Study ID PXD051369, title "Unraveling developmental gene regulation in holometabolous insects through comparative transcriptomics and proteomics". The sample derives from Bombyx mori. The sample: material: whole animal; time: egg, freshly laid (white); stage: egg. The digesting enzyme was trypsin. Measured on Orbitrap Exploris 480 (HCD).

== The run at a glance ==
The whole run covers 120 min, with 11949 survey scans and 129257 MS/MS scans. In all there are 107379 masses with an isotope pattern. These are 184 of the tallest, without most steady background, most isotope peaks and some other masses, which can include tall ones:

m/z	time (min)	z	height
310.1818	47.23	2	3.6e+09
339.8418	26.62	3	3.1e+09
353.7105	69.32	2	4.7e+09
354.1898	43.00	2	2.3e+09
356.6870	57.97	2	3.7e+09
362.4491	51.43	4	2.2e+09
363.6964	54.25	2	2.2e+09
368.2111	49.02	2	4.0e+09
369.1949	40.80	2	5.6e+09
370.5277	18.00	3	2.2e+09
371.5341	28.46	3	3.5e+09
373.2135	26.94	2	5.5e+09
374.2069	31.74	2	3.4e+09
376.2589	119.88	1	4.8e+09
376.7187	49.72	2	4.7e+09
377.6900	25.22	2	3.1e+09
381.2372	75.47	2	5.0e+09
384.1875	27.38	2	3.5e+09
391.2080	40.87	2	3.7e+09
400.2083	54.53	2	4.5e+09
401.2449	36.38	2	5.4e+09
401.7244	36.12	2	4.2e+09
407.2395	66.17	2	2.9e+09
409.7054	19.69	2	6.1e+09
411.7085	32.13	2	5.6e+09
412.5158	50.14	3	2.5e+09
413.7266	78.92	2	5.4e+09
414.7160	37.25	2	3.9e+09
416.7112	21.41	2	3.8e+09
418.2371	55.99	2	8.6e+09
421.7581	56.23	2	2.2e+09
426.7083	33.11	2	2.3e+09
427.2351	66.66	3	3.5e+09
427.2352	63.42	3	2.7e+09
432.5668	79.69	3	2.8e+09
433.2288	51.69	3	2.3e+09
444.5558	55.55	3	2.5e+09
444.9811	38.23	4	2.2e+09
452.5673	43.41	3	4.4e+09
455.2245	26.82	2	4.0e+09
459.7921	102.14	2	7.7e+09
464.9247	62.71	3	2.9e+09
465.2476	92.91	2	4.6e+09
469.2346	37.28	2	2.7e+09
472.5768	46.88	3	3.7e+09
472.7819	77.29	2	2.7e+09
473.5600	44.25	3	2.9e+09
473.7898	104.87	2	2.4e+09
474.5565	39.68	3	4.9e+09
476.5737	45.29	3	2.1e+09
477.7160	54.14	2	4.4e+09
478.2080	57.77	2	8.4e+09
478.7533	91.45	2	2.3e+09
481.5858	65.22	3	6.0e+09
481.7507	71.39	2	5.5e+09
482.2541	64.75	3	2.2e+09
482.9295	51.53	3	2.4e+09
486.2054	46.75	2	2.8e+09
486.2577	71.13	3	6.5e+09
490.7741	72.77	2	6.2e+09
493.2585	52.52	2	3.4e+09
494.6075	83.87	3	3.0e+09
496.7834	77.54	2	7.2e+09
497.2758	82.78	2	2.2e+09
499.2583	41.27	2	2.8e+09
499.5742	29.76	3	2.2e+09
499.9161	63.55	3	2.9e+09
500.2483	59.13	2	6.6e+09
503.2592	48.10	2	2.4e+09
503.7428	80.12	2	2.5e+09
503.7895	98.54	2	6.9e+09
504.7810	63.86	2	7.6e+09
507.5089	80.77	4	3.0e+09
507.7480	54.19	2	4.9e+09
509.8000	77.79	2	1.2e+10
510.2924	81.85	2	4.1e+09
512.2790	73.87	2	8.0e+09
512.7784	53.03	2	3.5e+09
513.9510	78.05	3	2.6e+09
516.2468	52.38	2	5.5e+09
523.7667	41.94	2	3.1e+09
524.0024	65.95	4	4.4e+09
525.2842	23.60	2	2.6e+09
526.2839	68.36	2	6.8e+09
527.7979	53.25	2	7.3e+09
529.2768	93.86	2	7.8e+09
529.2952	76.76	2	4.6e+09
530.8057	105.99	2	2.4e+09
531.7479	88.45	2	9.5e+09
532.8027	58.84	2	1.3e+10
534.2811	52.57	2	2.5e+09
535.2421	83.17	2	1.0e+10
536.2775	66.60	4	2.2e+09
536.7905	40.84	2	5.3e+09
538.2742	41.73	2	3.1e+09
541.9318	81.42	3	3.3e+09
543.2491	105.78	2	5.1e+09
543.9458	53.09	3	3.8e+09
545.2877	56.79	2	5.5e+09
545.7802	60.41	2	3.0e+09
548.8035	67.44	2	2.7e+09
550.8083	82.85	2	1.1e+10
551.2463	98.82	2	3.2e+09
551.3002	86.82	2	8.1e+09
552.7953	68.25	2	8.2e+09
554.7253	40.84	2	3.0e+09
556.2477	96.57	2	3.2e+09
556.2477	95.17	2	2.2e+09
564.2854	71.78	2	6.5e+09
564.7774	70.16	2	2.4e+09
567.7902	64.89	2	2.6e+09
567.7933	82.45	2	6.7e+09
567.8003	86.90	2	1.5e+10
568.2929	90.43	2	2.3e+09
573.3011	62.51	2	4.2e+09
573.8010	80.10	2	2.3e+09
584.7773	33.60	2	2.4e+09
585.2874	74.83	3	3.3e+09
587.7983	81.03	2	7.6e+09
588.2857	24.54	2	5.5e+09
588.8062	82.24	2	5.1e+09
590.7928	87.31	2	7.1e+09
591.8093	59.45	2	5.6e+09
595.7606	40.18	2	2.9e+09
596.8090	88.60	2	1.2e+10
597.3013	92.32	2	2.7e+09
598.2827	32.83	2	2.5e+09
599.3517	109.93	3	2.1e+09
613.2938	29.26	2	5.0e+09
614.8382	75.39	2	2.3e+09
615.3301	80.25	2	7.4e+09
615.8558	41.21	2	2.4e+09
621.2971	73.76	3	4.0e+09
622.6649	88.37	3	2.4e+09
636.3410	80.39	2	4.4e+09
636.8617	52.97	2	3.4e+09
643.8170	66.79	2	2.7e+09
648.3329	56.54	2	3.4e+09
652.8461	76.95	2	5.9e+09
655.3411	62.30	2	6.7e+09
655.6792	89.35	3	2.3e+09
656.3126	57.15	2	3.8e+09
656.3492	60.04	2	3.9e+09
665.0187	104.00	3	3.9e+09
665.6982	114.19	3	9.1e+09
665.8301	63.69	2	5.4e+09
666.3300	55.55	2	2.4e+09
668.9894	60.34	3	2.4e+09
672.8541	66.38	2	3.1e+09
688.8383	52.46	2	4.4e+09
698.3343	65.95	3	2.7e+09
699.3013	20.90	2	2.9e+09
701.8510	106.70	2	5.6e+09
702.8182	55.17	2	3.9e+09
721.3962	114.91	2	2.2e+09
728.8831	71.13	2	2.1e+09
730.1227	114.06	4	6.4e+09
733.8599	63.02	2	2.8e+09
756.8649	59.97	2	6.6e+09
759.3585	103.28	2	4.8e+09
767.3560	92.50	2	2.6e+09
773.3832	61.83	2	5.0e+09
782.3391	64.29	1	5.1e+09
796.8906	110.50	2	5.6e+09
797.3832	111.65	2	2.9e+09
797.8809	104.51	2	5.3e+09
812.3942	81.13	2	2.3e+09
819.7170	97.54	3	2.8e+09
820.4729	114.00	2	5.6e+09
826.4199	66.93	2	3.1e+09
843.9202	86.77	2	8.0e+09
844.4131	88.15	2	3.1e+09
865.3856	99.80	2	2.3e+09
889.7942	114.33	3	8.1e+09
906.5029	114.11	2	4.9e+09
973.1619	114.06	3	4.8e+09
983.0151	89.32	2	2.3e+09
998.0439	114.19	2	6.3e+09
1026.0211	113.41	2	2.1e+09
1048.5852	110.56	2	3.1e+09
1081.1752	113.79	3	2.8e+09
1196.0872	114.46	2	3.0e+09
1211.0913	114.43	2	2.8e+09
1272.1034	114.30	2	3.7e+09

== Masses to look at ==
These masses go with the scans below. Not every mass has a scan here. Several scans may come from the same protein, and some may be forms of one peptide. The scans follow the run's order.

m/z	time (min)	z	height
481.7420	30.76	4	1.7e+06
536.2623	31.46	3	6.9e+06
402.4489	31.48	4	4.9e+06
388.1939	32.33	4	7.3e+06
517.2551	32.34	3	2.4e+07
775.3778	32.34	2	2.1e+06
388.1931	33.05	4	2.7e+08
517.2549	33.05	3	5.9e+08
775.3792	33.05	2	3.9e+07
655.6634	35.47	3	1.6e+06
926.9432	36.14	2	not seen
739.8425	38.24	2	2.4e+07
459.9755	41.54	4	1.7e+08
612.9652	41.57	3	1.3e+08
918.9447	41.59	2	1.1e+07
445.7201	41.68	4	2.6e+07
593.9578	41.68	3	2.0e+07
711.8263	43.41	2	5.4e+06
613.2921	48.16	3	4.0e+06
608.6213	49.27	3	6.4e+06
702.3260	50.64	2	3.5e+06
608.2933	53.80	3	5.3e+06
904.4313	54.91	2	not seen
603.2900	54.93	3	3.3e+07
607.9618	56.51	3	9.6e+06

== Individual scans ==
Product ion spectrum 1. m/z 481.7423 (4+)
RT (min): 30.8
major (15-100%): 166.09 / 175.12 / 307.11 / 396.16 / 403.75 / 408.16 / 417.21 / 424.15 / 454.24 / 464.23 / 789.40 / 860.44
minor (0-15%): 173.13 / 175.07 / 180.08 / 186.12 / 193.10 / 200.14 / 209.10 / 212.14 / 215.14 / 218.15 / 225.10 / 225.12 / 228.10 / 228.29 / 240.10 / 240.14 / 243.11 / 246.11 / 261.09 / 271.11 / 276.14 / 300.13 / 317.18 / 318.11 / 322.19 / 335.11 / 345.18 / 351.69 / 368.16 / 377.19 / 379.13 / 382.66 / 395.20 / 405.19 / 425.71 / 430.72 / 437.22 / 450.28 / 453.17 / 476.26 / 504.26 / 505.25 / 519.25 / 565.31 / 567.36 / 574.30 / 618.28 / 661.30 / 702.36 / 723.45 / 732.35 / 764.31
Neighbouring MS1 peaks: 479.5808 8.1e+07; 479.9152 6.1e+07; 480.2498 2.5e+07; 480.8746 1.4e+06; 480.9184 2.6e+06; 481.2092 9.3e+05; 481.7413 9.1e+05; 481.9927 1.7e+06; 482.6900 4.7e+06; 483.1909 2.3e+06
Rank 1: VM[Oxidation]KQYGQNVASHDFRK - 0.90
From: Egg-specific protein (693022, Q17219)
Peak assignments: y7 = 860.44 | y6 = 789.40 | y3 = 450.28 | y6²⁺ = 395.20 | y4 = 565.31 | y7²⁺ = 430.72 | y5²⁺ = 351.69 | y5 = 702.36

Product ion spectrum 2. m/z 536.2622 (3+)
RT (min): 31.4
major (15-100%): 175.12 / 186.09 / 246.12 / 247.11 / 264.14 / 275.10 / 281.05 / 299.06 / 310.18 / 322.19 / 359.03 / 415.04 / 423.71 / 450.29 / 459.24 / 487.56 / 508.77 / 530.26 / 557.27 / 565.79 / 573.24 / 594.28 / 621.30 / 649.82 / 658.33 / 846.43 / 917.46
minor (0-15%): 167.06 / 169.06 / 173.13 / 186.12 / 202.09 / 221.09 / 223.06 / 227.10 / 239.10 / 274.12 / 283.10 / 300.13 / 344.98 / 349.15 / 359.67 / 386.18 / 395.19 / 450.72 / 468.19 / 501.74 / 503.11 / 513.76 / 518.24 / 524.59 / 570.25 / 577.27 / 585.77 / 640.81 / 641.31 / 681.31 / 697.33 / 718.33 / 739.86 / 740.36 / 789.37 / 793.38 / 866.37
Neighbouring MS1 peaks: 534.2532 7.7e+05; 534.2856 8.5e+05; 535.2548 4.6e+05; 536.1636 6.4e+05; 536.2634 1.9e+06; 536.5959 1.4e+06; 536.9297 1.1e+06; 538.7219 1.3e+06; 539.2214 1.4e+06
Rank 1: QYGQNVASH[Carbamidomethyl]DFRK - 0.65; alternatively QYGQNVASHD[Carbamidomethyl]FRK - 0.10; alternatively other - 0.25
The peaks do not settle the modification site.
From: Egg-specific protein (693022, Q17219), if the peptide is right
Peak assignments (top candidate): y11²⁺ = 658.33 | y7²⁺ = 459.24 | y7 = 917.46 | y3 = 450.29 | y9²⁺ = 565.79 | p-H2O³⁺ = 530.26 | y11-NH3²⁺ = 649.82 | a2 = 264.14 | b2-NH3 = 275.10 | y6 = 846.43 | b5-H2O = 573.24 | y8²⁺ = 508.77 | y9-NH3²⁺ = 557.27 | y6²⁺ = 423.71 | y10-NH3²⁺ = 621.30 | b2-H2O = 274.12 | b3 = 349.15 | internal GQN = 300.13 | b10-H2O²⁺ = 570.25 | internal ASH[Carbamidomethyl]D = 468.19 | y12²⁺+i = 740.36 | y12²⁺ = 739.86 | y7-NH3²⁺ = 450.72

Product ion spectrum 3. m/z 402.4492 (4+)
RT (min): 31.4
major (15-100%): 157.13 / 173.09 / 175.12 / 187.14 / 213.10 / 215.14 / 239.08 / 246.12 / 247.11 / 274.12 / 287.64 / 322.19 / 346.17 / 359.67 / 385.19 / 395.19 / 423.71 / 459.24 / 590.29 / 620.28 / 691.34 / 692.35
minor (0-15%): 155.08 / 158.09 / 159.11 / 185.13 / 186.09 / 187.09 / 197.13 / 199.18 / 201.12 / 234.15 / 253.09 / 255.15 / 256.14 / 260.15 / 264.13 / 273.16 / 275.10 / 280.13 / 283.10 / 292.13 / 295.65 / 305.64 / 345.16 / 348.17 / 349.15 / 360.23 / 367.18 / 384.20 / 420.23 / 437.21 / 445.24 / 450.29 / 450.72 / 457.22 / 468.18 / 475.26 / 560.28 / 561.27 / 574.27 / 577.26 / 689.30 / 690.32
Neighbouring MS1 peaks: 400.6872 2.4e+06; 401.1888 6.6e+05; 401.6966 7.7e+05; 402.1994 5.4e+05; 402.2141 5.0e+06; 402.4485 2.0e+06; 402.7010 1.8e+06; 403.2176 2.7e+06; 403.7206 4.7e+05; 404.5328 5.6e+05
Rank 1: QYGQNVASH[Carbamidomethyl]DFRK - 0.15; alternatively QYGQNVASHDFRK[Carbamidomethyl] - 0.10; alternatively other - 0.75
The peaks do not settle the modification site.
From: Egg-specific protein (693022, Q17219), if the peptide is right
Peak assignments (top candidate): y7²⁺ = 459.24 | b2-H2O = 274.12 | y6²⁺ = 423.71 | b3 = 349.15 | b6 = 690.32 | a2 = 264.13 | b2-NH3 = 275.10 | y7-NH3²⁺ = 450.72 | b2 = 292.13

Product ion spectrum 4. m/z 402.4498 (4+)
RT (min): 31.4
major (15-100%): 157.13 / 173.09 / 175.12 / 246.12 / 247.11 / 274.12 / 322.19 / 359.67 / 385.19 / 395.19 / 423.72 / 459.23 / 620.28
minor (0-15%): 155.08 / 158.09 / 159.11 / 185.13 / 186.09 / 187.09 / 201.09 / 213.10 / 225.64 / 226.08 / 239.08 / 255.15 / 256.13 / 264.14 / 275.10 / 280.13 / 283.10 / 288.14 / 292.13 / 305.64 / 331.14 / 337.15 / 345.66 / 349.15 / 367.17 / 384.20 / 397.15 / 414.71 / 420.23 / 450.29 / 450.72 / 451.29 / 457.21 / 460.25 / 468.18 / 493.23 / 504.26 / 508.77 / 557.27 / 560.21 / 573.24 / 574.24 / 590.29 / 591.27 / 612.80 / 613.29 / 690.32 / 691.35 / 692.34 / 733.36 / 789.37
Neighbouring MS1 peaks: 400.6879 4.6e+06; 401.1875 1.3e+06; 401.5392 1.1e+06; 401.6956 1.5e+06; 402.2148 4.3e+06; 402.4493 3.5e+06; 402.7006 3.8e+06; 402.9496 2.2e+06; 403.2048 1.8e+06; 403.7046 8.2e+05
Rank 1: QYGQNVASH[Carbamidomethyl]DFRK - 0.65; alternatively QYGQNVASHD[Carbamidomethyl]FRK - 0.10; alternatively other - 0.25
The peaks do not settle the modification site.
From: Egg-specific protein (693022, Q17219), if the peptide is right
Peak assignments (top candidate): y7²⁺ = 459.23 | y6²⁺ = 423.72 | b2-H2O = 274.12 | internal ASH[Carbamidomethyl]D = 468.18 | b2-NH3 = 275.10 | b3 = 349.15 | y3 = 450.29 | y7-NH3²⁺ = 450.72 | b3-H2O = 331.14 | a2 = 264.14 | b2 = 292.13 | y9-NH3²⁺ = 557.27 | b6 = 690.32 | b5-H2O = 573.24 | internal H[Carbamidomethyl]DFR = 613.29 | y3²⁺ = 225.64 | internal SH[Carbamidomethyl]D = 397.15 | y6-H2O²⁺ = 414.71 | y8²⁺ = 508.77

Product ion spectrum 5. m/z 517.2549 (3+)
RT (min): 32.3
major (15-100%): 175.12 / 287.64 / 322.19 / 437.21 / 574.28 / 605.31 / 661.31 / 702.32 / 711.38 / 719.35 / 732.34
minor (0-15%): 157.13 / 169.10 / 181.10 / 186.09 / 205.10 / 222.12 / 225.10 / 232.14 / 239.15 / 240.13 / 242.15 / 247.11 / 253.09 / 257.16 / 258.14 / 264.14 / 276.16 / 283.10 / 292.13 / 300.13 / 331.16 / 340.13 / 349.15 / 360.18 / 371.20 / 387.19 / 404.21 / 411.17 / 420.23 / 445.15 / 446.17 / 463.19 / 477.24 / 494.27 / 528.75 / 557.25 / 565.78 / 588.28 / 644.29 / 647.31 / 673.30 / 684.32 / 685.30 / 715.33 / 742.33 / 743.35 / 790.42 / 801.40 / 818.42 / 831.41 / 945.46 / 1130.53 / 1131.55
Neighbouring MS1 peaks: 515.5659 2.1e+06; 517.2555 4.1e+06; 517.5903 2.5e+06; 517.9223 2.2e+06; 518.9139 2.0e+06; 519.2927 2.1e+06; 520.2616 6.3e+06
Rank 1: KQYGQNVASHDFR - 0.99
From: Egg-specific protein (693022, Q17219)
Peak assignments: y2 = 322.19 | y6 = 732.34 | y5 = 661.31 | b6 = 719.35 | y1 = 175.12 | b6-NH3 = 702.32 | y4²⁺ = 287.64 | b5 = 605.31 | y3 = 437.21 | y4 = 574.28 | y7 = 831.41 | y8 = 945.46 | b2-NH3 = 240.13 | internal VAS = 258.14 | b2-H2O = 239.15 | y10 = 1130.53 | y5²⁺ = 331.16 | internal QYG = 349.15 | b5-NH3 = 588.28 | internal GQ = 186.09 | internal YGQN = 463.19 | internal QY-CO = 264.14 | b2 = 257.16 | internal HD = 253.09 | internal SH = 225.10 | internal GQN = 300.13 | b7 = 818.42 | internal SHD = 340.13 | b3 = 420.23 | b4 = 477.24 | y10²⁺ = 565.78 | y4-NH3 = 557.25 | b7-NH3 = 801.40 | y6-NH3 = 715.33 | y11²⁺ = 647.31 | b6²⁺ = 360.18 | internal ASHD = 411.17 | internal QY = 292.13 | a7 = 790.42 | y9-NH3²⁺ = 528.75

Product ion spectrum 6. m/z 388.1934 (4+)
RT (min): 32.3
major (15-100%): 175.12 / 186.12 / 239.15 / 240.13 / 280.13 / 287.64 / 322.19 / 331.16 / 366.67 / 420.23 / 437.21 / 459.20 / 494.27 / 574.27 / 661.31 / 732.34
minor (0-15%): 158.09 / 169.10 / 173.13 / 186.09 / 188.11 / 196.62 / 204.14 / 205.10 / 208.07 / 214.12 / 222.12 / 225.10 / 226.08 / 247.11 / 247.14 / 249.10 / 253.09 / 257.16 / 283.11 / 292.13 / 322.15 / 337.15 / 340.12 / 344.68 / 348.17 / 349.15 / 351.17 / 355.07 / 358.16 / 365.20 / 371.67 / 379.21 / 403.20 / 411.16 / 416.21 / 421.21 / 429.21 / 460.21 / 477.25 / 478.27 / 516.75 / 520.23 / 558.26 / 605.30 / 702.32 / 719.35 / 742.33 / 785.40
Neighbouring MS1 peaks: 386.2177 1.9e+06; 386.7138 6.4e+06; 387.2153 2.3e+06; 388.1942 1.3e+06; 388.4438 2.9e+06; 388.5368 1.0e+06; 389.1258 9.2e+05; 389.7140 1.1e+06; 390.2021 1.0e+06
Same neutral mass as scan 5, at another charge and at about the same time. The peaks in common include scan 5's y1, y2, y3, y4, y4²⁺, y5, y5²⁺ and y6.
Rank 1: KQYGQNVASHDFR - 0.99
From: Egg-specific protein (693022, Q17219)
Peak assignments: y2 = 322.19 | y4²⁺ = 287.64 | y5 = 661.31 | y3 = 437.21 | y5²⁺ = 331.16 | y6²⁺ = 366.67 | y6 = 732.34 | y1 = 175.12 | internal NV-CO = 186.12 | y4 = 574.27 | b2-NH3 = 240.13 | b2-H2O = 239.15 | b3 = 420.23 | internal SH = 225.10 | b4 = 477.25 | b2 = 257.16 | internal HD = 253.09 | internal QYG = 349.15 | b5 = 605.30 | internal SHD = 340.12 | internal NV = 214.12 | y7²⁺ = 416.21 | b6-NH3 = 702.32 | b6 = 719.35 | internal ASHD = 411.16 | y1-NH3 = 158.09 | internal GQ = 186.09 | y5-H2O²⁺ = 322.15 | b6-H2O²⁺ = 351.17 | internal QY = 292.13

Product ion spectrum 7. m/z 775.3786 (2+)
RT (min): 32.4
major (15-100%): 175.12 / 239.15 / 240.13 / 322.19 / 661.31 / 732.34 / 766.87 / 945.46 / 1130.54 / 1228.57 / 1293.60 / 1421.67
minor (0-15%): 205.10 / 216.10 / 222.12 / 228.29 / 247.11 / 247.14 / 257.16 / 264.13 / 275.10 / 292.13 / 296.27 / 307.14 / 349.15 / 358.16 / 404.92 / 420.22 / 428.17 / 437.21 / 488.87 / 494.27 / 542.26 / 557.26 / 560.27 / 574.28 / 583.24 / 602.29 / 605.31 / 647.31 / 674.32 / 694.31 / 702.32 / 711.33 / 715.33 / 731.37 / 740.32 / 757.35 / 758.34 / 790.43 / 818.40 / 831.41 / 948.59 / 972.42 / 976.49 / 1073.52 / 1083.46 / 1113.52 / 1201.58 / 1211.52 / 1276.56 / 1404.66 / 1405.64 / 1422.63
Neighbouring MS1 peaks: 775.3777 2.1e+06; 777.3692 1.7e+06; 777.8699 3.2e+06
Same neutral mass as scan 5, at another charge and at about the same time. Recurring here: scan 5's y3, y4, y5, y6, y7, y8, y10 and y11²⁺.
Rank 1: KQYGQNVASHDFR - 0.99
From: Egg-specific protein (693022, Q17219)
Peak assignments: y2 = 322.19 | y11 = 1293.60 | y6 = 732.34 | y10 = 1130.54 | y8 = 945.46 | b2-NH3 = 240.13 | b11 = 1228.57 | y1 = 175.12 | y12 = 1421.67 | y5 = 661.31 | b2-H2O = 239.15 | p-NH3²⁺ = 766.87 | b2 = 257.16 | y7 = 831.41 | b6-NH3 = 702.32 | a7 = 790.43 | b3 = 420.22 | y6-NH3²⁺ = 358.16 | y11²⁺ = 647.31 | internal QY-CO = 264.13 | y4 = 574.28 | y9 = 1073.52 | y3 = 437.21 | y11-NH3 = 1276.56 | internal QY = 292.13 | b9 = 976.49 | y10-NH3²⁺ = 557.26 | y12²⁺ = 711.33 | internal QYG = 349.15 | b7 = 818.40 | b5 = 605.31

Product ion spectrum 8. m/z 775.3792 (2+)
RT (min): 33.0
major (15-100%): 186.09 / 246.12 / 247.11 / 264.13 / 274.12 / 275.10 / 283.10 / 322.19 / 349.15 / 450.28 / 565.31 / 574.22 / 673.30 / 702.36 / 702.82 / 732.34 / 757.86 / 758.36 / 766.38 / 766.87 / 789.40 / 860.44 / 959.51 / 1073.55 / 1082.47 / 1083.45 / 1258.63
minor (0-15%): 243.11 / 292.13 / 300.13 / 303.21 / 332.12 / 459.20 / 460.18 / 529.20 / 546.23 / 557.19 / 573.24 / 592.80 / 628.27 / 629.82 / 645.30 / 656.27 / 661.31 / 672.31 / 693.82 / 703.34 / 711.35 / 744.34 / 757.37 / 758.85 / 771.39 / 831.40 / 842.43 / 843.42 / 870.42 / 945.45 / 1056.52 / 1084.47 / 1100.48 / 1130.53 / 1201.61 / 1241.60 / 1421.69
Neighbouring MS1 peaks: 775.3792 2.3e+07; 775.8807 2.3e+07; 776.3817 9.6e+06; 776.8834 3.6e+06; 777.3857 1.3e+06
Against scan 1, this peptide measures about 374.20 Da lighter. The peaks in common include scan 1's y3, y4, y6 and y7.
Rank 1: QYGQNVASHDFRK - 0.99
From: Egg-specific protein (693022, Q17219)
Peak assignments: y7 = 860.44 | p-NH3²⁺ = 766.87 | y3 = 450.28 | p-H2O²⁺ = 766.38 | y11 = 1258.63 | y6 = 789.40 | a2 = 264.13 | y9 = 1073.55 | b6-NH3 = 673.30 | y8 = 959.51 | b3 = 349.15 | b5-NH3 = 574.22 | internal GQ = 186.09 | y4 = 565.31 | b10-NH3 = 1083.45 | b10-H2O = 1082.47 | b2-NH3 = 275.10 | b2-H2O = 274.12 | y11²⁺ = 629.82 | b4-NH3 = 460.18 | b2 = 292.13 | y12²⁺ = 711.35 | b4-H2O = 459.20 | b6-H2O = 672.31 | internal GQN = 300.13 | y10 = 1201.61 | y2 = 303.21 | b12-NH3²⁺ = 693.82 | y7-NH3 = 843.42 | y9-NH3 = 1056.52 | y11-NH3 = 1241.60 | y7-H2O = 842.43 | b5-H2O = 573.24 | y12 = 1421.69 | b3-NH3 = 332.12 | y6-H2O = 771.39 | b10 = 1100.48 | y10-NH3²⁺ = 592.80 | internal QN = 243.11 | b7-NH3 = 744.34

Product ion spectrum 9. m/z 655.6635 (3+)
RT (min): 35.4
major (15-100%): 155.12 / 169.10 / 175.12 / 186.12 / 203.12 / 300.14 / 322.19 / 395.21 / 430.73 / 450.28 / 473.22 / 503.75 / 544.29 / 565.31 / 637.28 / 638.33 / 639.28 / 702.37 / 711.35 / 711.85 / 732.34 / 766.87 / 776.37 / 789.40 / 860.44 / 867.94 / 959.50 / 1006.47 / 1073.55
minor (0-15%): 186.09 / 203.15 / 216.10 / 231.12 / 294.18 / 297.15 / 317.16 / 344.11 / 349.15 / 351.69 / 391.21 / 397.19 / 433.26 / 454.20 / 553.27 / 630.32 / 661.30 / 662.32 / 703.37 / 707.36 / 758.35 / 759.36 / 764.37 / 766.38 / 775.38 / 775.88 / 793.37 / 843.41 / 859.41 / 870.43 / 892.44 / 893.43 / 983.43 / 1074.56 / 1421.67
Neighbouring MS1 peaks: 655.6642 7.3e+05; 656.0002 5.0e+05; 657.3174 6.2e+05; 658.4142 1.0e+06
Relative to scan 1, this peptide measures about 41.03 Da heavier. Recurring here: that scan's y3, y4, y5, y5²⁺, y6, y6²⁺, y7 and y7²⁺.
Rank 1: VMK[Carbamidomethyl]QYGQNVASHDFRK - 0.90
From: Egg-specific protein (693022, Q17219)
Peak assignments: y7 = 860.44 | y3 = 450.28 | y6 = 789.40 | a2 = 203.12 | y5 = 702.37 | b8 = 1006.47 | y4 = 565.31 | y6²⁺ = 395.21 | y7²⁺ = 430.73 | y12²⁺+i = 711.85 | y9 = 1073.55 | y8 = 959.50 | y13-NH3²⁺ = 766.87 | y12²⁺ = 711.35 | y14²⁺ = 867.94 | b8²⁺ = 503.75 | b4 = 544.29 | y13²⁺+i = 775.88 | b7 = 892.44 | y5²⁺ = 351.69 | y13²⁺ = 775.38 | b2 = 231.12 | y14-NH3²⁺ = 859.41 | internal QYG = 349.15 | y13-H2O²⁺ = 766.38 | y3-NH3 = 433.26 | internal GQ = 186.09 | b6 = 764.37 | y7-NH3 = 843.41 | b5 = 707.36 | internal MK[Carbamidomethyl] = 317.16 | b9²⁺ = 553.27 | b13²⁺ = 758.35 | y12 = 1421.67

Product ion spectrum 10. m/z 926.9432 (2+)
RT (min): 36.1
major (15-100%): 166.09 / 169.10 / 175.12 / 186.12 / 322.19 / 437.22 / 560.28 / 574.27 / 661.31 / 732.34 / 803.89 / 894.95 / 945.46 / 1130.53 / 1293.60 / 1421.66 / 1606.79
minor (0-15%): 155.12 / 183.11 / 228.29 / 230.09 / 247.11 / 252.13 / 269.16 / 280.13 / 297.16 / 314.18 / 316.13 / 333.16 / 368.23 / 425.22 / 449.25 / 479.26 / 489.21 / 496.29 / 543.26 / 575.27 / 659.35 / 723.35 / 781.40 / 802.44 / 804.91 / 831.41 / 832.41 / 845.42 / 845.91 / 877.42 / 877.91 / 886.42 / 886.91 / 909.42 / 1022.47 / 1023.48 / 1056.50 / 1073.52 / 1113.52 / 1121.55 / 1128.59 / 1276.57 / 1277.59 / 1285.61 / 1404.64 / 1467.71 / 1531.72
Relative to scan 6, this peptide measures about 303.13 Da heavier. Recurring here: that scan's y1, y2, y3, y4, y5 and y6. Moved by the same mass: scan 6's b2 to 560.28 (b4 here), b3 to 723.35 (b5 here), b6 to 1022.47 (b8 here).
Rank 1: VM[Oxidation]K[Carbamidomethyl]QYGQNVASHDFR - 0.90
From: Egg-specific protein (693022, Q17219)
Peak assignments: y2 = 322.19 | y10 = 1130.53 | y11 = 1293.60 | y6 = 732.34 | p-CH4SO²⁺ = 894.95 | y12 = 1421.66 | y5 = 661.31 | y8 = 945.46 | y13²⁺ = 803.89 | y1 = 175.12 | y4 = 574.27 | y13 = 1606.79 | y3 = 437.22 | b4 = 560.28 | b2 = 247.11 | y7+i = 832.41 | y7 = 831.41 | b4-CH4SO = 496.29 | b5 = 723.35 | b13-CH4SO = 1467.71 | y12-NH3 = 1404.64 | y9 = 1073.52 | y14²⁺ = 877.42 | b9 = 1121.55 | internal K[Carbamidomethyl]Q = 314.18 | y10-NH3 = 1113.52 | internal M[Oxidation]K[Carbamidomethyl] = 333.16 | b3-CH4SO = 368.23 | b2-CH4SO = 183.11 | b4-NH3 = 543.26 | y11-NH3 = 1276.57 | b8 = 1022.47 | b10-CH4SO = 1128.59

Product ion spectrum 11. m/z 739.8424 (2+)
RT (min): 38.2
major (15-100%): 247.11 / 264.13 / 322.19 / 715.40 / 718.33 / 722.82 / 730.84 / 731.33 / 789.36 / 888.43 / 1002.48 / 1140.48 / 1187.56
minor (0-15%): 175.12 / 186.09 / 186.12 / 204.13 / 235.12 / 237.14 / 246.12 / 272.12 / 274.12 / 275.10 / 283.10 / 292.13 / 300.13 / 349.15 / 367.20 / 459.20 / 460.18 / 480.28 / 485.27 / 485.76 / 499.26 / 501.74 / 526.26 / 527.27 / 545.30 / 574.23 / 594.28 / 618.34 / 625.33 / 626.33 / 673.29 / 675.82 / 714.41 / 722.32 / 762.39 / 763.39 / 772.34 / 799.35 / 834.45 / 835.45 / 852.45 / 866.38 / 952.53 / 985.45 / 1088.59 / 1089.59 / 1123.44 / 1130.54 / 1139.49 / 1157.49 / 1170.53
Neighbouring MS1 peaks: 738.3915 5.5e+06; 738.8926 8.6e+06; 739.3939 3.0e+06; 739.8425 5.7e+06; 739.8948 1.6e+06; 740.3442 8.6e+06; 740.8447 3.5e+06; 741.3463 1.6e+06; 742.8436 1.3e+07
Relative to scan 7, the neutral mass is about 71.07 Da lighter. The peaks in common include that scan's y1 and y2. Moved by the same mass: scan 7's b3 to 349.15, b11 to 1157.49 (b10 here).
Rank 1: QYGQNVASH[Carbamidomethyl]DFR - 0.70; alternatively other - 0.30
From: Egg-specific protein (693022, Q17219), if the peptide is right
Peak assignments: y2 = 322.19 | p-NH3²⁺ = 731.33 | y6 = 789.36 | y10 = 1187.56 | p-H2O²⁺ = 730.84 | y8 = 1002.48 | b10-NH3 = 1140.48 | a2 = 264.13 | y7 = 888.43 | y5 = 718.33 | b3 = 349.15 | y10²⁺ = 594.28 | y1 = 175.12 | b10-H2O = 1139.49 | b2-NH3 = 275.10 | internal GQ = 186.09 | b5-NH3 = 574.23 | b2-H2O = 274.12 | b6-NH3 = 673.29 | y11²⁺ = 675.82 | y9 = 1130.54 | y10-NH3 = 1170.53 | b10 = 1157.49 | b2 = 292.13 | y6-NH3 = 772.34 | y8-NH3 = 985.45 | b4-NH3 = 460.18 | b4-H2O = 459.20 | y8²⁺ = 501.74 | internal GQN = 300.13

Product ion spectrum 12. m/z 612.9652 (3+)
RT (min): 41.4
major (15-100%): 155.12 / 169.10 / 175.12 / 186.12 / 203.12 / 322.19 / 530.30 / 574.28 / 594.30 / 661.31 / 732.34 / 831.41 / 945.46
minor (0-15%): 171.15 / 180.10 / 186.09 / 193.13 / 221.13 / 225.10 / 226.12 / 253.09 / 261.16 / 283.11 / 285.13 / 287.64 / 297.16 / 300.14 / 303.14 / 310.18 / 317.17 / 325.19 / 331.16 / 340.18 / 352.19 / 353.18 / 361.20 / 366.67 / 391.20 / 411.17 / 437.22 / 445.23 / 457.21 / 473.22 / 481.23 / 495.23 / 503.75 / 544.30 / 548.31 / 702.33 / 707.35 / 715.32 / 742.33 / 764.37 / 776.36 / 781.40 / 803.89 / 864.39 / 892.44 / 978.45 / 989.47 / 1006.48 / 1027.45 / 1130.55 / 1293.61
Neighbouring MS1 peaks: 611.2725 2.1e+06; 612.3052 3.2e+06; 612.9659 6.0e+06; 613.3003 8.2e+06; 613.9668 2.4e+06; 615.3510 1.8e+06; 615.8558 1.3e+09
Relative to scan 10, the neutral mass is about 16.00 Da lighter. Recurring here: scan 10's y4, y5, y6, y7, y8, y10, y11 and y13²⁺. Moved by the same mass: that scan's b4 to 544.30, b5 to 707.35, b8 to 1006.48.
Rank 1: VMK[Carbamidomethyl]QYGQNVASHDFR - 0.70; alternatively other - 0.30
From: Egg-specific protein (693022, Q17219), if the peptide is right
Peak assignments: y6 = 732.34 | y2 = 322.19 | y5 = 661.31 | a2 = 203.12 | y7 = 831.41 | y8 = 945.46 | y4 = 574.28 | y1 = 175.12 | b8 = 1006.48 | y3 = 437.22 | b7 = 892.44 | y4²⁺ = 287.64 | y5²⁺ = 331.16 | b4 = 544.30 | y6²⁺ = 366.67 | y10 = 1130.55 | b5 = 707.35 | b6 = 764.37 | internal GQ = 186.09 | y6-NH3 = 715.32 | b8-NH3²⁺ = 495.23 | y13²⁺ = 803.89 | internal HD = 253.09 | b8²⁺ = 503.75 | y11 = 1293.61 | internal SH = 225.10 | y12-H2O²⁺ = 702.33 | internal MK[Carbamidomethyl]Q = 445.23 | b8-NH3 = 989.47 | internal MK[Carbamidomethyl] = 317.17

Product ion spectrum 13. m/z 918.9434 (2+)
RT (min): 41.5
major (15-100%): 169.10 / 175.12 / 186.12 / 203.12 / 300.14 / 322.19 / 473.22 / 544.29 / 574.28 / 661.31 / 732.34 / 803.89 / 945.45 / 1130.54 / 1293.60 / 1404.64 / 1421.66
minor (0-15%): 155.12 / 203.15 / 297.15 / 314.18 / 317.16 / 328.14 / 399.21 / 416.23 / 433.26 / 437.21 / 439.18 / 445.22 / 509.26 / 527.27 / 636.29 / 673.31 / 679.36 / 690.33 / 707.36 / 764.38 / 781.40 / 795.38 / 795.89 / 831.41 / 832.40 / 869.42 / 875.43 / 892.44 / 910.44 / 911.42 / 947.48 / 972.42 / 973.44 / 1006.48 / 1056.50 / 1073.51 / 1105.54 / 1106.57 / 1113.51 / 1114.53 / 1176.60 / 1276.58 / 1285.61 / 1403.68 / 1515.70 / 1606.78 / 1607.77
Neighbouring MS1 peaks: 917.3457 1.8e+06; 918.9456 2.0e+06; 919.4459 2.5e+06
Compared with scan 10, the neutral mass is about 16.00 Da lighter. The peaks in common include scan 10's y7, y8, y9, y10, y11, y12, y13 and y13²⁺. Shifted by that mass, divided by the ion's charge: that scan's b4 to 544.29, b5 to 707.36, b8 to 1006.48, b9 to 1105.54, y14²⁺ to 869.42.
Rank 1: VMK[Carbamidomethyl]QYGQNVASHDFR - 0.90
From: Egg-specific protein (693022, Q17219)
Peak assignments: y2 = 322.19 | y11 = 1293.60 | y10 = 1130.54 | y12 = 1421.66 | y6 = 732.34 | y5 = 661.31 | y8 = 945.45 | b4 = 544.29 | y13²⁺ = 803.89 | a2 = 203.12 | y12-NH3 = 1404.64 | y4 = 574.28 | y1 = 175.12 | y7 = 831.41 | y3 = 437.21 | internal K[Carbamidomethyl]Q = 314.18 | b13 = 1515.70 | y9 = 1073.51 | internal MK[Carbamidomethyl] = 317.16 | b5 = 707.36 | p-NH3²⁺ = 910.44 | y13+i = 1607.77 | b3-NH3 = 399.21 | internal MK[Carbamidomethyl]Q = 445.22 | y13 = 1606.78 | b3 = 416.23 | b8 = 1006.48 | y11-NH3 = 1276.58 | b9 = 1105.54 | b4-NH3 = 527.27 | y10-NH3 = 1113.51 | y14²⁺ = 869.42 | b7 = 892.44 | a5 = 679.36 | y13-NH3²⁺ = 795.38 | b5-NH3 = 690.33 | b6 = 764.38

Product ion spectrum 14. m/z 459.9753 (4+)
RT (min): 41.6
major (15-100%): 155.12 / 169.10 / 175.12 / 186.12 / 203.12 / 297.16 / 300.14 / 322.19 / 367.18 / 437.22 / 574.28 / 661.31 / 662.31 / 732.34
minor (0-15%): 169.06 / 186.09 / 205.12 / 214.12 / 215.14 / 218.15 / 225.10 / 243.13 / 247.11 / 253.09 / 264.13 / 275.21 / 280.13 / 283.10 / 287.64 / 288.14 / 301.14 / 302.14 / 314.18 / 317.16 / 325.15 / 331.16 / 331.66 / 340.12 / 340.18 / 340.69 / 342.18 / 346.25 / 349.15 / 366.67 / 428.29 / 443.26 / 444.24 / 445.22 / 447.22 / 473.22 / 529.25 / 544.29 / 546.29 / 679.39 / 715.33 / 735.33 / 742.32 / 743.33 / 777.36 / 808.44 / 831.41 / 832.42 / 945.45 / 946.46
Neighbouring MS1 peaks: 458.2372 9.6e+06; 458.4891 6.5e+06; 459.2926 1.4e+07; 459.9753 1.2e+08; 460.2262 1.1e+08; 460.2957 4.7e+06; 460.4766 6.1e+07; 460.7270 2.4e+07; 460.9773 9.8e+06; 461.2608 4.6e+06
Rank 1: [Carbamidomethyl]-VMKQYGQNVASHDFR - 0.40; alternatively VMK[Carbamidomethyl]QYGQNVASHDFR - 0.25; alternatively VM[Carbamidomethyl]KQYGQNVASHDFR - 0.10; alternatively other - 0.25
The peaks do not settle the modification site.
From: Egg-specific protein (693022, Q17219), if the peptide is right
Peak assignments (top candidate): y2 = 322.19 | y6 = 732.34 | y5 = 661.31 | y1 = 175.12 | y3 = 437.22 | y4 = 574.28 | b2 = 288.14 | y6²⁺ = 366.67 | y4²⁺ = 287.64 | y5²⁺ = 331.16 | internal QYG = 349.15 | b4-NH3²⁺ = 264.13 | y7 = 831.41 | y8 = 945.45 | internal QNV = 342.18 | b4 = 544.29 | internal SHD = 340.12 | y6-NH3 = 715.33

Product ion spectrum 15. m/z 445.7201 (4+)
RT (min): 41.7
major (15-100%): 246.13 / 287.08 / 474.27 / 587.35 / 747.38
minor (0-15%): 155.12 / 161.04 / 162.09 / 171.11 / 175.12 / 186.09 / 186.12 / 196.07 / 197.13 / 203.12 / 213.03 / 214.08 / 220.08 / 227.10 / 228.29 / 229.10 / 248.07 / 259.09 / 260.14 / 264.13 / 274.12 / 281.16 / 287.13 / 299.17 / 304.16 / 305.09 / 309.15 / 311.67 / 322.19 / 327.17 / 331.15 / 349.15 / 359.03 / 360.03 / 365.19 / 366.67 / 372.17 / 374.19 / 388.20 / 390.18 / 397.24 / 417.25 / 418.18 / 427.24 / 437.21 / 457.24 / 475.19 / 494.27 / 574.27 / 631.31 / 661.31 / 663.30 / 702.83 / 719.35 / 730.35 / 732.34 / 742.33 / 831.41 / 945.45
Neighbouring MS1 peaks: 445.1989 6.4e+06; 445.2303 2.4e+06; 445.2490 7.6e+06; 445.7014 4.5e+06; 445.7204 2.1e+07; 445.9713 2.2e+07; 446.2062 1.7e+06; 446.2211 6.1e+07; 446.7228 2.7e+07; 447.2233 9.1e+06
Against scan 13, this peptide measures about 57.02 Da lighter. Shared peaks include that scan's y1, y2, y3, y4, y5, y6, y7 and y8.
Rank 1: VMKQYGQNVASHDFR - 0.99
From: Egg-specific protein (693022, Q17219)
Peak assignments: y1 = 175.12 | y2 = 322.19 | y6 = 732.34 | y5 = 661.31 | y3 = 437.21 | a2 = 203.12 | y4 = 574.27 | y6²⁺ = 366.67 | y8 = 945.45 | y7 = 831.41
Looks chimeric with: GSC[Carbamidomethyl]IGLER, charge 2, m/z 446.22; its peaks: y2 = 304.16 | b3 = 305.09 | y3 = 417.25 | b4 = 418.18 | y4 = 474.27 | y5 = 587.35 | y6 = 747.38

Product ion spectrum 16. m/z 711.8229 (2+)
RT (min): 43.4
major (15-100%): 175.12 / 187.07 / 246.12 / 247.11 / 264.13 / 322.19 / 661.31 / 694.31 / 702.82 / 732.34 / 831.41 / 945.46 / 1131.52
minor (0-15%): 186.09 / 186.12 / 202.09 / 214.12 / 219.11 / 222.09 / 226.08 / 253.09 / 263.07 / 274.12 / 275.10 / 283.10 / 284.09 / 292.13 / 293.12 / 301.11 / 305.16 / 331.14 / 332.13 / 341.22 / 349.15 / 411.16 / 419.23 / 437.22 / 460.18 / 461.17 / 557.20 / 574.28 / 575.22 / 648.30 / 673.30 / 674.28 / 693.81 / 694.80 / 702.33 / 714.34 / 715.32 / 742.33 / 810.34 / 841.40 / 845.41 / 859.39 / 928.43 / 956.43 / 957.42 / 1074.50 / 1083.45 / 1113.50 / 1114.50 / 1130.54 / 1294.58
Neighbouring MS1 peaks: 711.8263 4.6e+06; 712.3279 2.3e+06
Against scan 7, the neutral mass is about 127.11 Da lighter. The peaks in common include that scan's y1, y2, y3, y4, y5, y6, y7 and y8. Shifted by that mass: scan 7's y12 to 1294.58 (y11 here).
Rank 1: QYGQ[Deamidated]NVASHDFR - 0.99
From: Egg-specific protein (693022, Q17219)
Peak assignments: y2 = 322.19 | y6 = 732.34 | y10 = 1131.52 | a2 = 264.13 | y5 = 661.31 | y8 = 945.46 | p-H2O²⁺ = 702.82 | y7 = 831.41 | y1 = 175.12 | internal GQ[Deamidated] = 187.07 | y4 = 574.28 | b2-NH3 = 275.10 | internal GQ[Deamidated]N = 301.11 | b10-H2O = 1083.45 | b6-NH3 = 674.28 | y3 = 437.22 | b2-H2O = 274.12 | b6-H2O = 673.30 | b3 = 349.15 | b2 = 292.13 | b5-NH3 = 575.22 | b4-NH3 = 461.17 | b4-H2O = 460.18 | y9 = 1074.50 | y10-NH3 = 1114.50 | y11 = 1294.58 | y10-H2O = 1113.50 | internal NV-CO = 186.12 | internal ASHD = 411.16 | y6-NH3 = 715.32 | b3-H2O = 331.14 | b3-NH3 = 332.13 | y8-NH3 = 928.43 | internal HD = 253.09 | y2-NH3 = 305.16 | y6-H2O = 714.34 | internal NV = 214.12

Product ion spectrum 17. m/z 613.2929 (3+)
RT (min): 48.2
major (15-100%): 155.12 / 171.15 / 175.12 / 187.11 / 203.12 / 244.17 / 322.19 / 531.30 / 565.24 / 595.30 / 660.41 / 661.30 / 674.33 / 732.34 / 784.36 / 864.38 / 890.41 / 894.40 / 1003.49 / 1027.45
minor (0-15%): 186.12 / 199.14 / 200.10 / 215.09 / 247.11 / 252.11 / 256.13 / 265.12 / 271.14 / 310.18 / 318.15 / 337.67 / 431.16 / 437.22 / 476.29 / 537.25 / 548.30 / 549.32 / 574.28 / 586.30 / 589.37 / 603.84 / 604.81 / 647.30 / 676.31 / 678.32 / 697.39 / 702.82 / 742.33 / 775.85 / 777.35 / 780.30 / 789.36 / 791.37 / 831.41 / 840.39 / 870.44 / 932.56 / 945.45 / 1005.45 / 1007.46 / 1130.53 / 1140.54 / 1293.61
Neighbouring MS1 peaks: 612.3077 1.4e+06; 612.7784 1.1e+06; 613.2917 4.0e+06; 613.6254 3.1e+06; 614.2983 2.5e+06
Compared with scan 13, this peptide measures about 0.98 Da heavier. Shared peaks include scan 13's y3, y4, y5, y6, y7, y8, y10 and y11. Moved by the same mass: that scan's b8 to 1007.46.
Rank 1: VMK[Carboxymethyl]QYGQNVASHDFR - 0.70; alternatively other - 0.30
From: Egg-specific protein (693022, Q17219), if the peptide is right
Peak assignments: y6 = 732.34 | y2 = 322.19 | y1 = 175.12 | y5 = 661.30 | a2 = 203.12 | y8 = 945.45 | y7 = 831.41 | y10 = 1130.53 | y4 = 574.28 | y12-NH3²⁺ = 702.82 | b3-H2O²⁺ = 200.10 | y3 = 437.22 | y11²⁺ = 647.30 | y11 = 1293.61 | b8 = 1007.46

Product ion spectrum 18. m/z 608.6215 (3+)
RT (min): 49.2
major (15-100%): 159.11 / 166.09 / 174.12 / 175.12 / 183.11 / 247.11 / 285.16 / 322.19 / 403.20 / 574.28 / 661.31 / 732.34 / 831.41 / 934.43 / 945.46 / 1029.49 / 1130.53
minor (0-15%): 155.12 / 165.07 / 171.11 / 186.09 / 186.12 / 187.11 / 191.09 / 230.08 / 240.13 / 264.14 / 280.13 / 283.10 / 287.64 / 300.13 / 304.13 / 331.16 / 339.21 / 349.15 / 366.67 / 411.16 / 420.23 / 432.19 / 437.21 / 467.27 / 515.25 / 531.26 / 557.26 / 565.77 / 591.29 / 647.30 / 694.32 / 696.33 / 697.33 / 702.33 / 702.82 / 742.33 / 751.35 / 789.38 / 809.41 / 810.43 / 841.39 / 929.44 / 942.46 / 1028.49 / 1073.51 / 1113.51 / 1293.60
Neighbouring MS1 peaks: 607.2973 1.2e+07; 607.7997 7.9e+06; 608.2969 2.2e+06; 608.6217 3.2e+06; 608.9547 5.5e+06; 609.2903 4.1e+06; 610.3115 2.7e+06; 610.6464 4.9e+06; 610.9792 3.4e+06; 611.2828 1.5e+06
Relative to scan 10, the neutral mass is about 29.03 Da lighter. Recurring here: that scan's y4, y5, y6, y7, y8, y9, y10 and y11. Moved by the same mass, divided by the ion's charge: that scan's b4 to 531.26, b5 to 694.32, y13²⁺ to 789.38.
Rank 1: VM[Oxidation]K[Formyl]QYGQNVASHDFR - 0.90
From: Egg-specific protein (693022, Q17219)
Peak assignments: y6 = 732.34 | y2 = 322.19 | y5 = 661.31 | b2 = 247.11 | internal K[Formyl]Q = 285.16 | y8 = 945.46 | y1 = 175.12 | y7 = 831.41 | y10 = 1130.53 | y4 = 574.28 | b2-CH4SO = 183.11 | b3 = 403.20 | y11 = 1293.60 | b4 = 531.26 | b5 = 694.32 | y3 = 437.21 | internal GQ = 186.09 | internal M[Oxidation]K[Formyl]Q = 432.19 | internal M[Oxidation]K[Formyl] = 304.13 | internal VA = 171.11 | y11²⁺ = 647.30 | y12-NH3²⁺ = 702.82 | y5²⁺ = 331.16 | y4²⁺ = 287.64 | y6²⁺ = 366.67 | y10²⁺ = 565.77 | y12-H2O²⁺ = 702.33 | b8-CH4SO = 929.44 | y13²⁺ = 789.38 | internal QYG = 349.15 | b6 = 751.35 | internal GQN = 300.13 | y9 = 1073.51 | y10-NH3²⁺ = 557.26 | y10-NH3 = 1113.51 | internal ASHD = 411.16

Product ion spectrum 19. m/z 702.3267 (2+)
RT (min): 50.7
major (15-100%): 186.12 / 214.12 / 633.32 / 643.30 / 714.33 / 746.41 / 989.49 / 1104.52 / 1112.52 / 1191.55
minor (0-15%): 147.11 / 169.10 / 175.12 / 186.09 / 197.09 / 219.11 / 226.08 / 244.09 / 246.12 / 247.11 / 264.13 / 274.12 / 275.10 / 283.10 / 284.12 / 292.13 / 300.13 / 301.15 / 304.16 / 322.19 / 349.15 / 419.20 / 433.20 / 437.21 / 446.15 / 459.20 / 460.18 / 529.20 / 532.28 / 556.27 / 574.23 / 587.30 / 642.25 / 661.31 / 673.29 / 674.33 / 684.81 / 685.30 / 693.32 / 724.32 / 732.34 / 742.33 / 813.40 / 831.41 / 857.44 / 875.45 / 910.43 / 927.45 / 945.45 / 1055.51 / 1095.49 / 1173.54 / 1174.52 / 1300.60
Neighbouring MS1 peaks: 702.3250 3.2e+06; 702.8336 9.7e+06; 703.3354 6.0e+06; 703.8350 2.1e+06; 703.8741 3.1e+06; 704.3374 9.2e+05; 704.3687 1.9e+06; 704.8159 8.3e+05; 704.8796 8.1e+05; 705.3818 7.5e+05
Rank 1: no peptide assigned

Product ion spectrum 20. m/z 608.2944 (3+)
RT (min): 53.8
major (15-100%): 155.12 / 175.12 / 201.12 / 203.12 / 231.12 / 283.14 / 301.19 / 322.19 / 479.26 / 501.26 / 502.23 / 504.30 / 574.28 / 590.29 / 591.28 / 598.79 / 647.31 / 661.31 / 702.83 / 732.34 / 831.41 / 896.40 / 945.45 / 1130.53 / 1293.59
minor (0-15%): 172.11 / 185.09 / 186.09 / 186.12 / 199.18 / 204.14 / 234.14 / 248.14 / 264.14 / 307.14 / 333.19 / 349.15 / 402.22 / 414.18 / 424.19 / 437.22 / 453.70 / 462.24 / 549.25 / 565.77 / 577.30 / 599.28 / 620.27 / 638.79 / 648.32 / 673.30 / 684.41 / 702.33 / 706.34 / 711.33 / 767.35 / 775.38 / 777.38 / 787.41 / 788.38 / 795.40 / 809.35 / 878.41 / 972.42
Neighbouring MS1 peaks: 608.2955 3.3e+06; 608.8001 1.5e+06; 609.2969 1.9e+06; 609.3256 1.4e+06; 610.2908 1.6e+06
Compared with scan 13, this peptide measures about 14.01 Da lighter. Shared peaks include that scan's y3, y4, y5, y6, y7, y8, y10 and y11. Shifted by that mass: scan 13's b3 to 402.22, b7 to 878.41.
Rank 1: [Carbamyl]-VMKQYGQNVASHDFR - 0.85; alternatively other - 0.15
From: Egg-specific protein (693022, Q17219)
Peak assignments: y2 = 322.19 | y6 = 732.34 | y5 = 661.31 | y8 = 945.45 | y10 = 1130.53 | y1 = 175.12 | y7 = 831.41 | y11²⁺ = 647.31 | y12-NH3²⁺ = 702.83 | y4 = 574.28 | y11 = 1293.59 | y3 = 437.22 | y10²⁺ = 565.77 | internal QYG = 349.15 | internal GQ = 186.09 | b3 = 402.22 | y12-H2O²⁺ = 702.33 | y13²⁺ = 775.38 | b7 = 878.41 | y12²⁺ = 711.33 | y11-NH3²⁺ = 638.79

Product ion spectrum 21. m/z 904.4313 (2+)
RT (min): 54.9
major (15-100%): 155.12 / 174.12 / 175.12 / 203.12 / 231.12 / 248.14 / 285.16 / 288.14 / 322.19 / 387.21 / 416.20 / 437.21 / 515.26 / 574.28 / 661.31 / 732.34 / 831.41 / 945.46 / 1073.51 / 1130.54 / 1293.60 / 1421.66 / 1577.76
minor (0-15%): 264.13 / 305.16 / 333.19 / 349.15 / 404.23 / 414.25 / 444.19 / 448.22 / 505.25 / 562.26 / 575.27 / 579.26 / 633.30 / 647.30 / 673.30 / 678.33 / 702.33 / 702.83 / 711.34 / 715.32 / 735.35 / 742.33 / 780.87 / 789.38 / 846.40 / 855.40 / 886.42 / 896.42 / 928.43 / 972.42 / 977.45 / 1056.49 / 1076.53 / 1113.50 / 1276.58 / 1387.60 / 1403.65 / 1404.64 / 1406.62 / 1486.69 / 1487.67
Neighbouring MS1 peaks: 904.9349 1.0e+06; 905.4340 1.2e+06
Against scan 18, the neutral mass is about 15.99 Da lighter. Shared peaks include that scan's y6, y7, y8, y9, y10, y11, y11²⁺ and y13²⁺. Moved by the same mass: that scan's b2 to 231.12, b3 to 387.21, b4 to 515.26, b5 to 678.33, b6 to 735.35.
Rank 1: VMK[Formyl]QYGQNVASHDFR - 0.90
From: Egg-specific protein (693022, Q17219)
Peak assignments: y2 = 322.19 | y10 = 1130.54 | y11 = 1293.60 | y6 = 732.34 | internal K[Formyl]Q = 285.16 | b3 = 387.21 | a2 = 203.12 | y5 = 661.31 | y8 = 945.46 | y12 = 1421.66 | y7 = 831.41 | y4 = 574.28 | internal MK[Formyl]Q = 416.20 | y3 = 437.21 | y1 = 175.12 | b4 = 515.26 | y9 = 1073.51 | y13 = 1577.76 | internal MK[Formyl] = 288.14 | b2 = 231.12 | y12-NH3 = 1404.64 | y10-NH3 = 1113.50 | y11-NH3 = 1276.58 | y13²⁺ = 789.38 | y12-NH3²⁺ = 702.83 | internal K[Formyl]QY = 448.22 | y9-NH3 = 1056.49 | b8 = 977.45 | y12-H2O²⁺ = 702.33 | y8-NH3 = 928.43 | b5 = 678.33 | y6-NH3 = 715.32 | internal QYG = 349.15 | b13 = 1486.69 | internal MK[Formyl]QY = 579.26 | y12²⁺ = 711.34 | y13-NH3²⁺ = 780.87 | b9 = 1076.53 | y2-NH3 = 305.16 | y11²⁺ = 647.30 | y12-H2O = 1403.65 | b6 = 735.35

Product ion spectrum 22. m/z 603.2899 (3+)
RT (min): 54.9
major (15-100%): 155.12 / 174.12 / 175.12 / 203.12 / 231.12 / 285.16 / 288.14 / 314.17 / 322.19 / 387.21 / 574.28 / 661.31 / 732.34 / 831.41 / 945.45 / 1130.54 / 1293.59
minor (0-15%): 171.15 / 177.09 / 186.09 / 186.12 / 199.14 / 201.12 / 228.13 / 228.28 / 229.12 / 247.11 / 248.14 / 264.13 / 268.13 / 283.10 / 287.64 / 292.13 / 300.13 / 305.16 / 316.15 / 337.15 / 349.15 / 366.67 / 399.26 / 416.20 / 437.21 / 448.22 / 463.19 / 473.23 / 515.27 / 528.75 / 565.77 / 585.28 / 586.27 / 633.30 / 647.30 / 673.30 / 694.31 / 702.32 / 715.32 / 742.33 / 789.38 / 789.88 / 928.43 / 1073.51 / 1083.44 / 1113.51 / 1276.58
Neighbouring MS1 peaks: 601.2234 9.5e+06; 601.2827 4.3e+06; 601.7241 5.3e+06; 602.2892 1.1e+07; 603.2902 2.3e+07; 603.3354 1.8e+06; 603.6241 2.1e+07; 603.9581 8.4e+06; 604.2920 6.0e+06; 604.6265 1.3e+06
The same neutral mass as scan 21, in a different charge state and at about the same time. Recurring here: scan 21's y6, y7, y8, y9, y10, y11, y11²⁺ and y13²⁺.
Rank 1: VMK[Formyl]QYGQNVASHDFR - 0.90
From: Egg-specific protein (693022, Q17219)
Peak assignments: y2 = 322.19 | y6 = 732.34 | a2 = 203.12 | y5 = 661.31 | internal K[Formyl]Q = 285.16 | y10 = 1130.54 | y8 = 945.45 | y7 = 831.41 | y1 = 175.12 | internal MK[Formyl] = 288.14 | b3 = 387.21 | y11 = 1293.59 | b2 = 231.12 | y4 = 574.28 | y3 = 437.21 | internal MK[Formyl]Q = 416.20 | y12-H2O²⁺ = 702.32 | y11²⁺ = 647.30 | internal GQ = 186.09 | internal QY-CO = 264.13 | b4 = 515.27 | internal QYG = 349.15 | internal K[Formyl]QY = 448.22 | y10-NH3 = 1113.51 | internal GQN = 300.13 | y4²⁺ = 287.64 | y6²⁺ = 366.67 | y9 = 1073.51 | y10²⁺ = 565.77 | y13²⁺+i = 789.88 | y13²⁺ = 789.38 | y9-NH3²⁺ = 528.75 | internal YGQN = 463.19 | y6-NH3 = 715.32 | internal QY = 292.13 | y11-NH3 = 1276.58 | y2-NH3 = 305.16 | y8-NH3 = 928.43 | y8²⁺ = 473.23

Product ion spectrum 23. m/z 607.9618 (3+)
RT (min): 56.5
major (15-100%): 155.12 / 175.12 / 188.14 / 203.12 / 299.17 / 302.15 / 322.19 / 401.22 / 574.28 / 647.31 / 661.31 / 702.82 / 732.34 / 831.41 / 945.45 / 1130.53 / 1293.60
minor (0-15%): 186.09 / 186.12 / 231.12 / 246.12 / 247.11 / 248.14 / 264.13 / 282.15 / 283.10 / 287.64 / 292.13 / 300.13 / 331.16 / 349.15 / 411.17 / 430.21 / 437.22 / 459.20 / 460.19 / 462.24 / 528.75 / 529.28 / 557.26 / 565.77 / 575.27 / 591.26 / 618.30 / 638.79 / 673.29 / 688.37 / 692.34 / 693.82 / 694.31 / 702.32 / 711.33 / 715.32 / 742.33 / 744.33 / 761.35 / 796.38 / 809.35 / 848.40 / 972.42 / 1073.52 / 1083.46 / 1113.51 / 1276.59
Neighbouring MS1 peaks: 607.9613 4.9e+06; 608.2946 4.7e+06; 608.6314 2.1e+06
Against scan 13, the neutral mass is about 15.01 Da lighter. The peaks in common include scan 13's y4, y5, y6, y7, y8, y9, y10 and y11. Shifted by that mass, divided by the ion's charge: that scan's b3 to 401.22, b4 to 529.28, b5 to 692.34, y13²⁺ to 796.38.
Rank 1: VMK[Acetyl]QYGQNVASHDFR - 0.85; alternatively [Acetyl]-VMKQYGQNVASHDFR - 0.05
The peaks do not settle the modification site.
From: Egg-specific protein (693022, Q17219)
Peak assignments (top candidate): y2 = 322.19 | y6 = 732.34 | a2 = 203.12 | y5 = 661.31 | internal K[Acetyl]Q = 299.17 | y8 = 945.45 | y10 = 1130.53 | y7 = 831.41 | b3 = 401.22 | y1 = 175.12 | y11 = 1293.60 | internal MK[Acetyl] = 302.15 | y12-NH3²⁺ = 702.82 | y4 = 574.28 | y11²⁺ = 647.31 | y3 = 437.22 | internal GQ = 186.09 | b2 = 231.12 | internal QYG = 349.15 | b7-H2O²⁺ = 430.21 | internal QY-CO = 264.13 | y10²⁺ = 565.77 | internal K[Acetyl]QY = 462.24 | internal GQN = 300.13 | y6-NH3 = 715.32 | b4 = 529.28 | y4²⁺ = 287.64 | y10-NH3²⁺ = 557.26 | y9 = 1073.52 | y13²⁺ = 796.38 | y5²⁺ = 331.16 | y12²⁺ = 711.33 | internal QY = 292.13 | y11-NH3²⁺ = 638.79 | y9-NH3²⁺ = 528.75 | b5 = 692.34 | y10-NH3 = 1113.51

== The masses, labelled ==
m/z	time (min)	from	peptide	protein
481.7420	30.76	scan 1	VM[Oxidation]KQYGQNVASHDFRK	Egg-specific protein (Q17219)
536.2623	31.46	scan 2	QYGQNVASH[Carbamidomethyl]DFRK (uncertain)	Egg-specific protein (Q17219), if the peptide is right
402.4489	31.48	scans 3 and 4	QYGQNVASH[Carbamidomethyl]DFRK (uncertain)	Egg-specific protein (Q17219), if the peptide is right
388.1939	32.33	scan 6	KQYGQNVASHDFR	Egg-specific protein (Q17219)
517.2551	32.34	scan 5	KQYGQNVASHDFR	Egg-specific protein (Q17219)
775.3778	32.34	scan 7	KQYGQNVASHDFR	Egg-specific protein (Q17219)
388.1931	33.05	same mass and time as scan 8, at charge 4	QYGQNVASHDFRK	Egg-specific protein (Q17219)
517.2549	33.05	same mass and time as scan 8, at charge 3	QYGQNVASHDFRK	Egg-specific protein (Q17219)
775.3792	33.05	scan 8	QYGQNVASHDFRK	Egg-specific protein (Q17219)
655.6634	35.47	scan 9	VMK[Carbamidomethyl]QYGQNVASHDFRK	Egg-specific protein (Q17219)
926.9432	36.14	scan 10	VM[Oxidation]K[Carbamidomethyl]QYGQNVASHDFR	Egg-specific protein (Q17219)
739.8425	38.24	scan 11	QYGQNVASH[Carbamidomethyl]DFR (uncertain)	Egg-specific protein (Q17219), if the peptide is right
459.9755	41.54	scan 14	[Carbamidomethyl]-VMKQYGQNVASHDFR (only a guess)	Egg-specific protein (Q17219), if the peptide is right
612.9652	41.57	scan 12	VMK[Carbamidomethyl]QYGQNVASHDFR (uncertain)	Egg-specific protein (Q17219), if the peptide is right
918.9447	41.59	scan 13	VMK[Carbamidomethyl]QYGQNVASHDFR	Egg-specific protein (Q17219)
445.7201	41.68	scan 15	VMKQYGQNVASHDFR	Egg-specific protein (Q17219)
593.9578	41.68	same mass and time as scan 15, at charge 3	VMKQYGQNVASHDFR	Egg-specific protein (Q17219)
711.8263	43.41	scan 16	QYGQ[Deamidated]NVASHDFR	Egg-specific protein (Q17219)
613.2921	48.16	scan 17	VMK[Carboxymethyl]QYGQNVASHDFR (uncertain)	Egg-specific protein (Q17219), if the peptide is right
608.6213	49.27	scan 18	VM[Oxidation]K[Formyl]QYGQNVASHDFR	Egg-specific protein (Q17219)
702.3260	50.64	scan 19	unlabelled	-
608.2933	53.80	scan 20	[Carbamyl]-VMKQYGQNVASHDFR	Egg-specific protein (Q17219)
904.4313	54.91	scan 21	VMK[Formyl]QYGQNVASHDFR	Egg-specific protein (Q17219)
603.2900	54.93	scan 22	VMK[Formyl]QYGQNVASHDFR	Egg-specific protein (Q17219)
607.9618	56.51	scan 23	VMK[Acetyl]QYGQNVASHDFR (site uncertain)	Egg-specific protein (Q17219)

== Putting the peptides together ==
- Scans 1, 5, 6, 7, 8, 9, 10, 13, 15, 16, 18, 20, 21, 22 and 23: 5 peptides of Egg-specific protein (693022, Q17219). These scans cover residues 450-465 of its 559 residues. Scans 2, 3, 4, 11, 12, 14 and 17 may belong here too.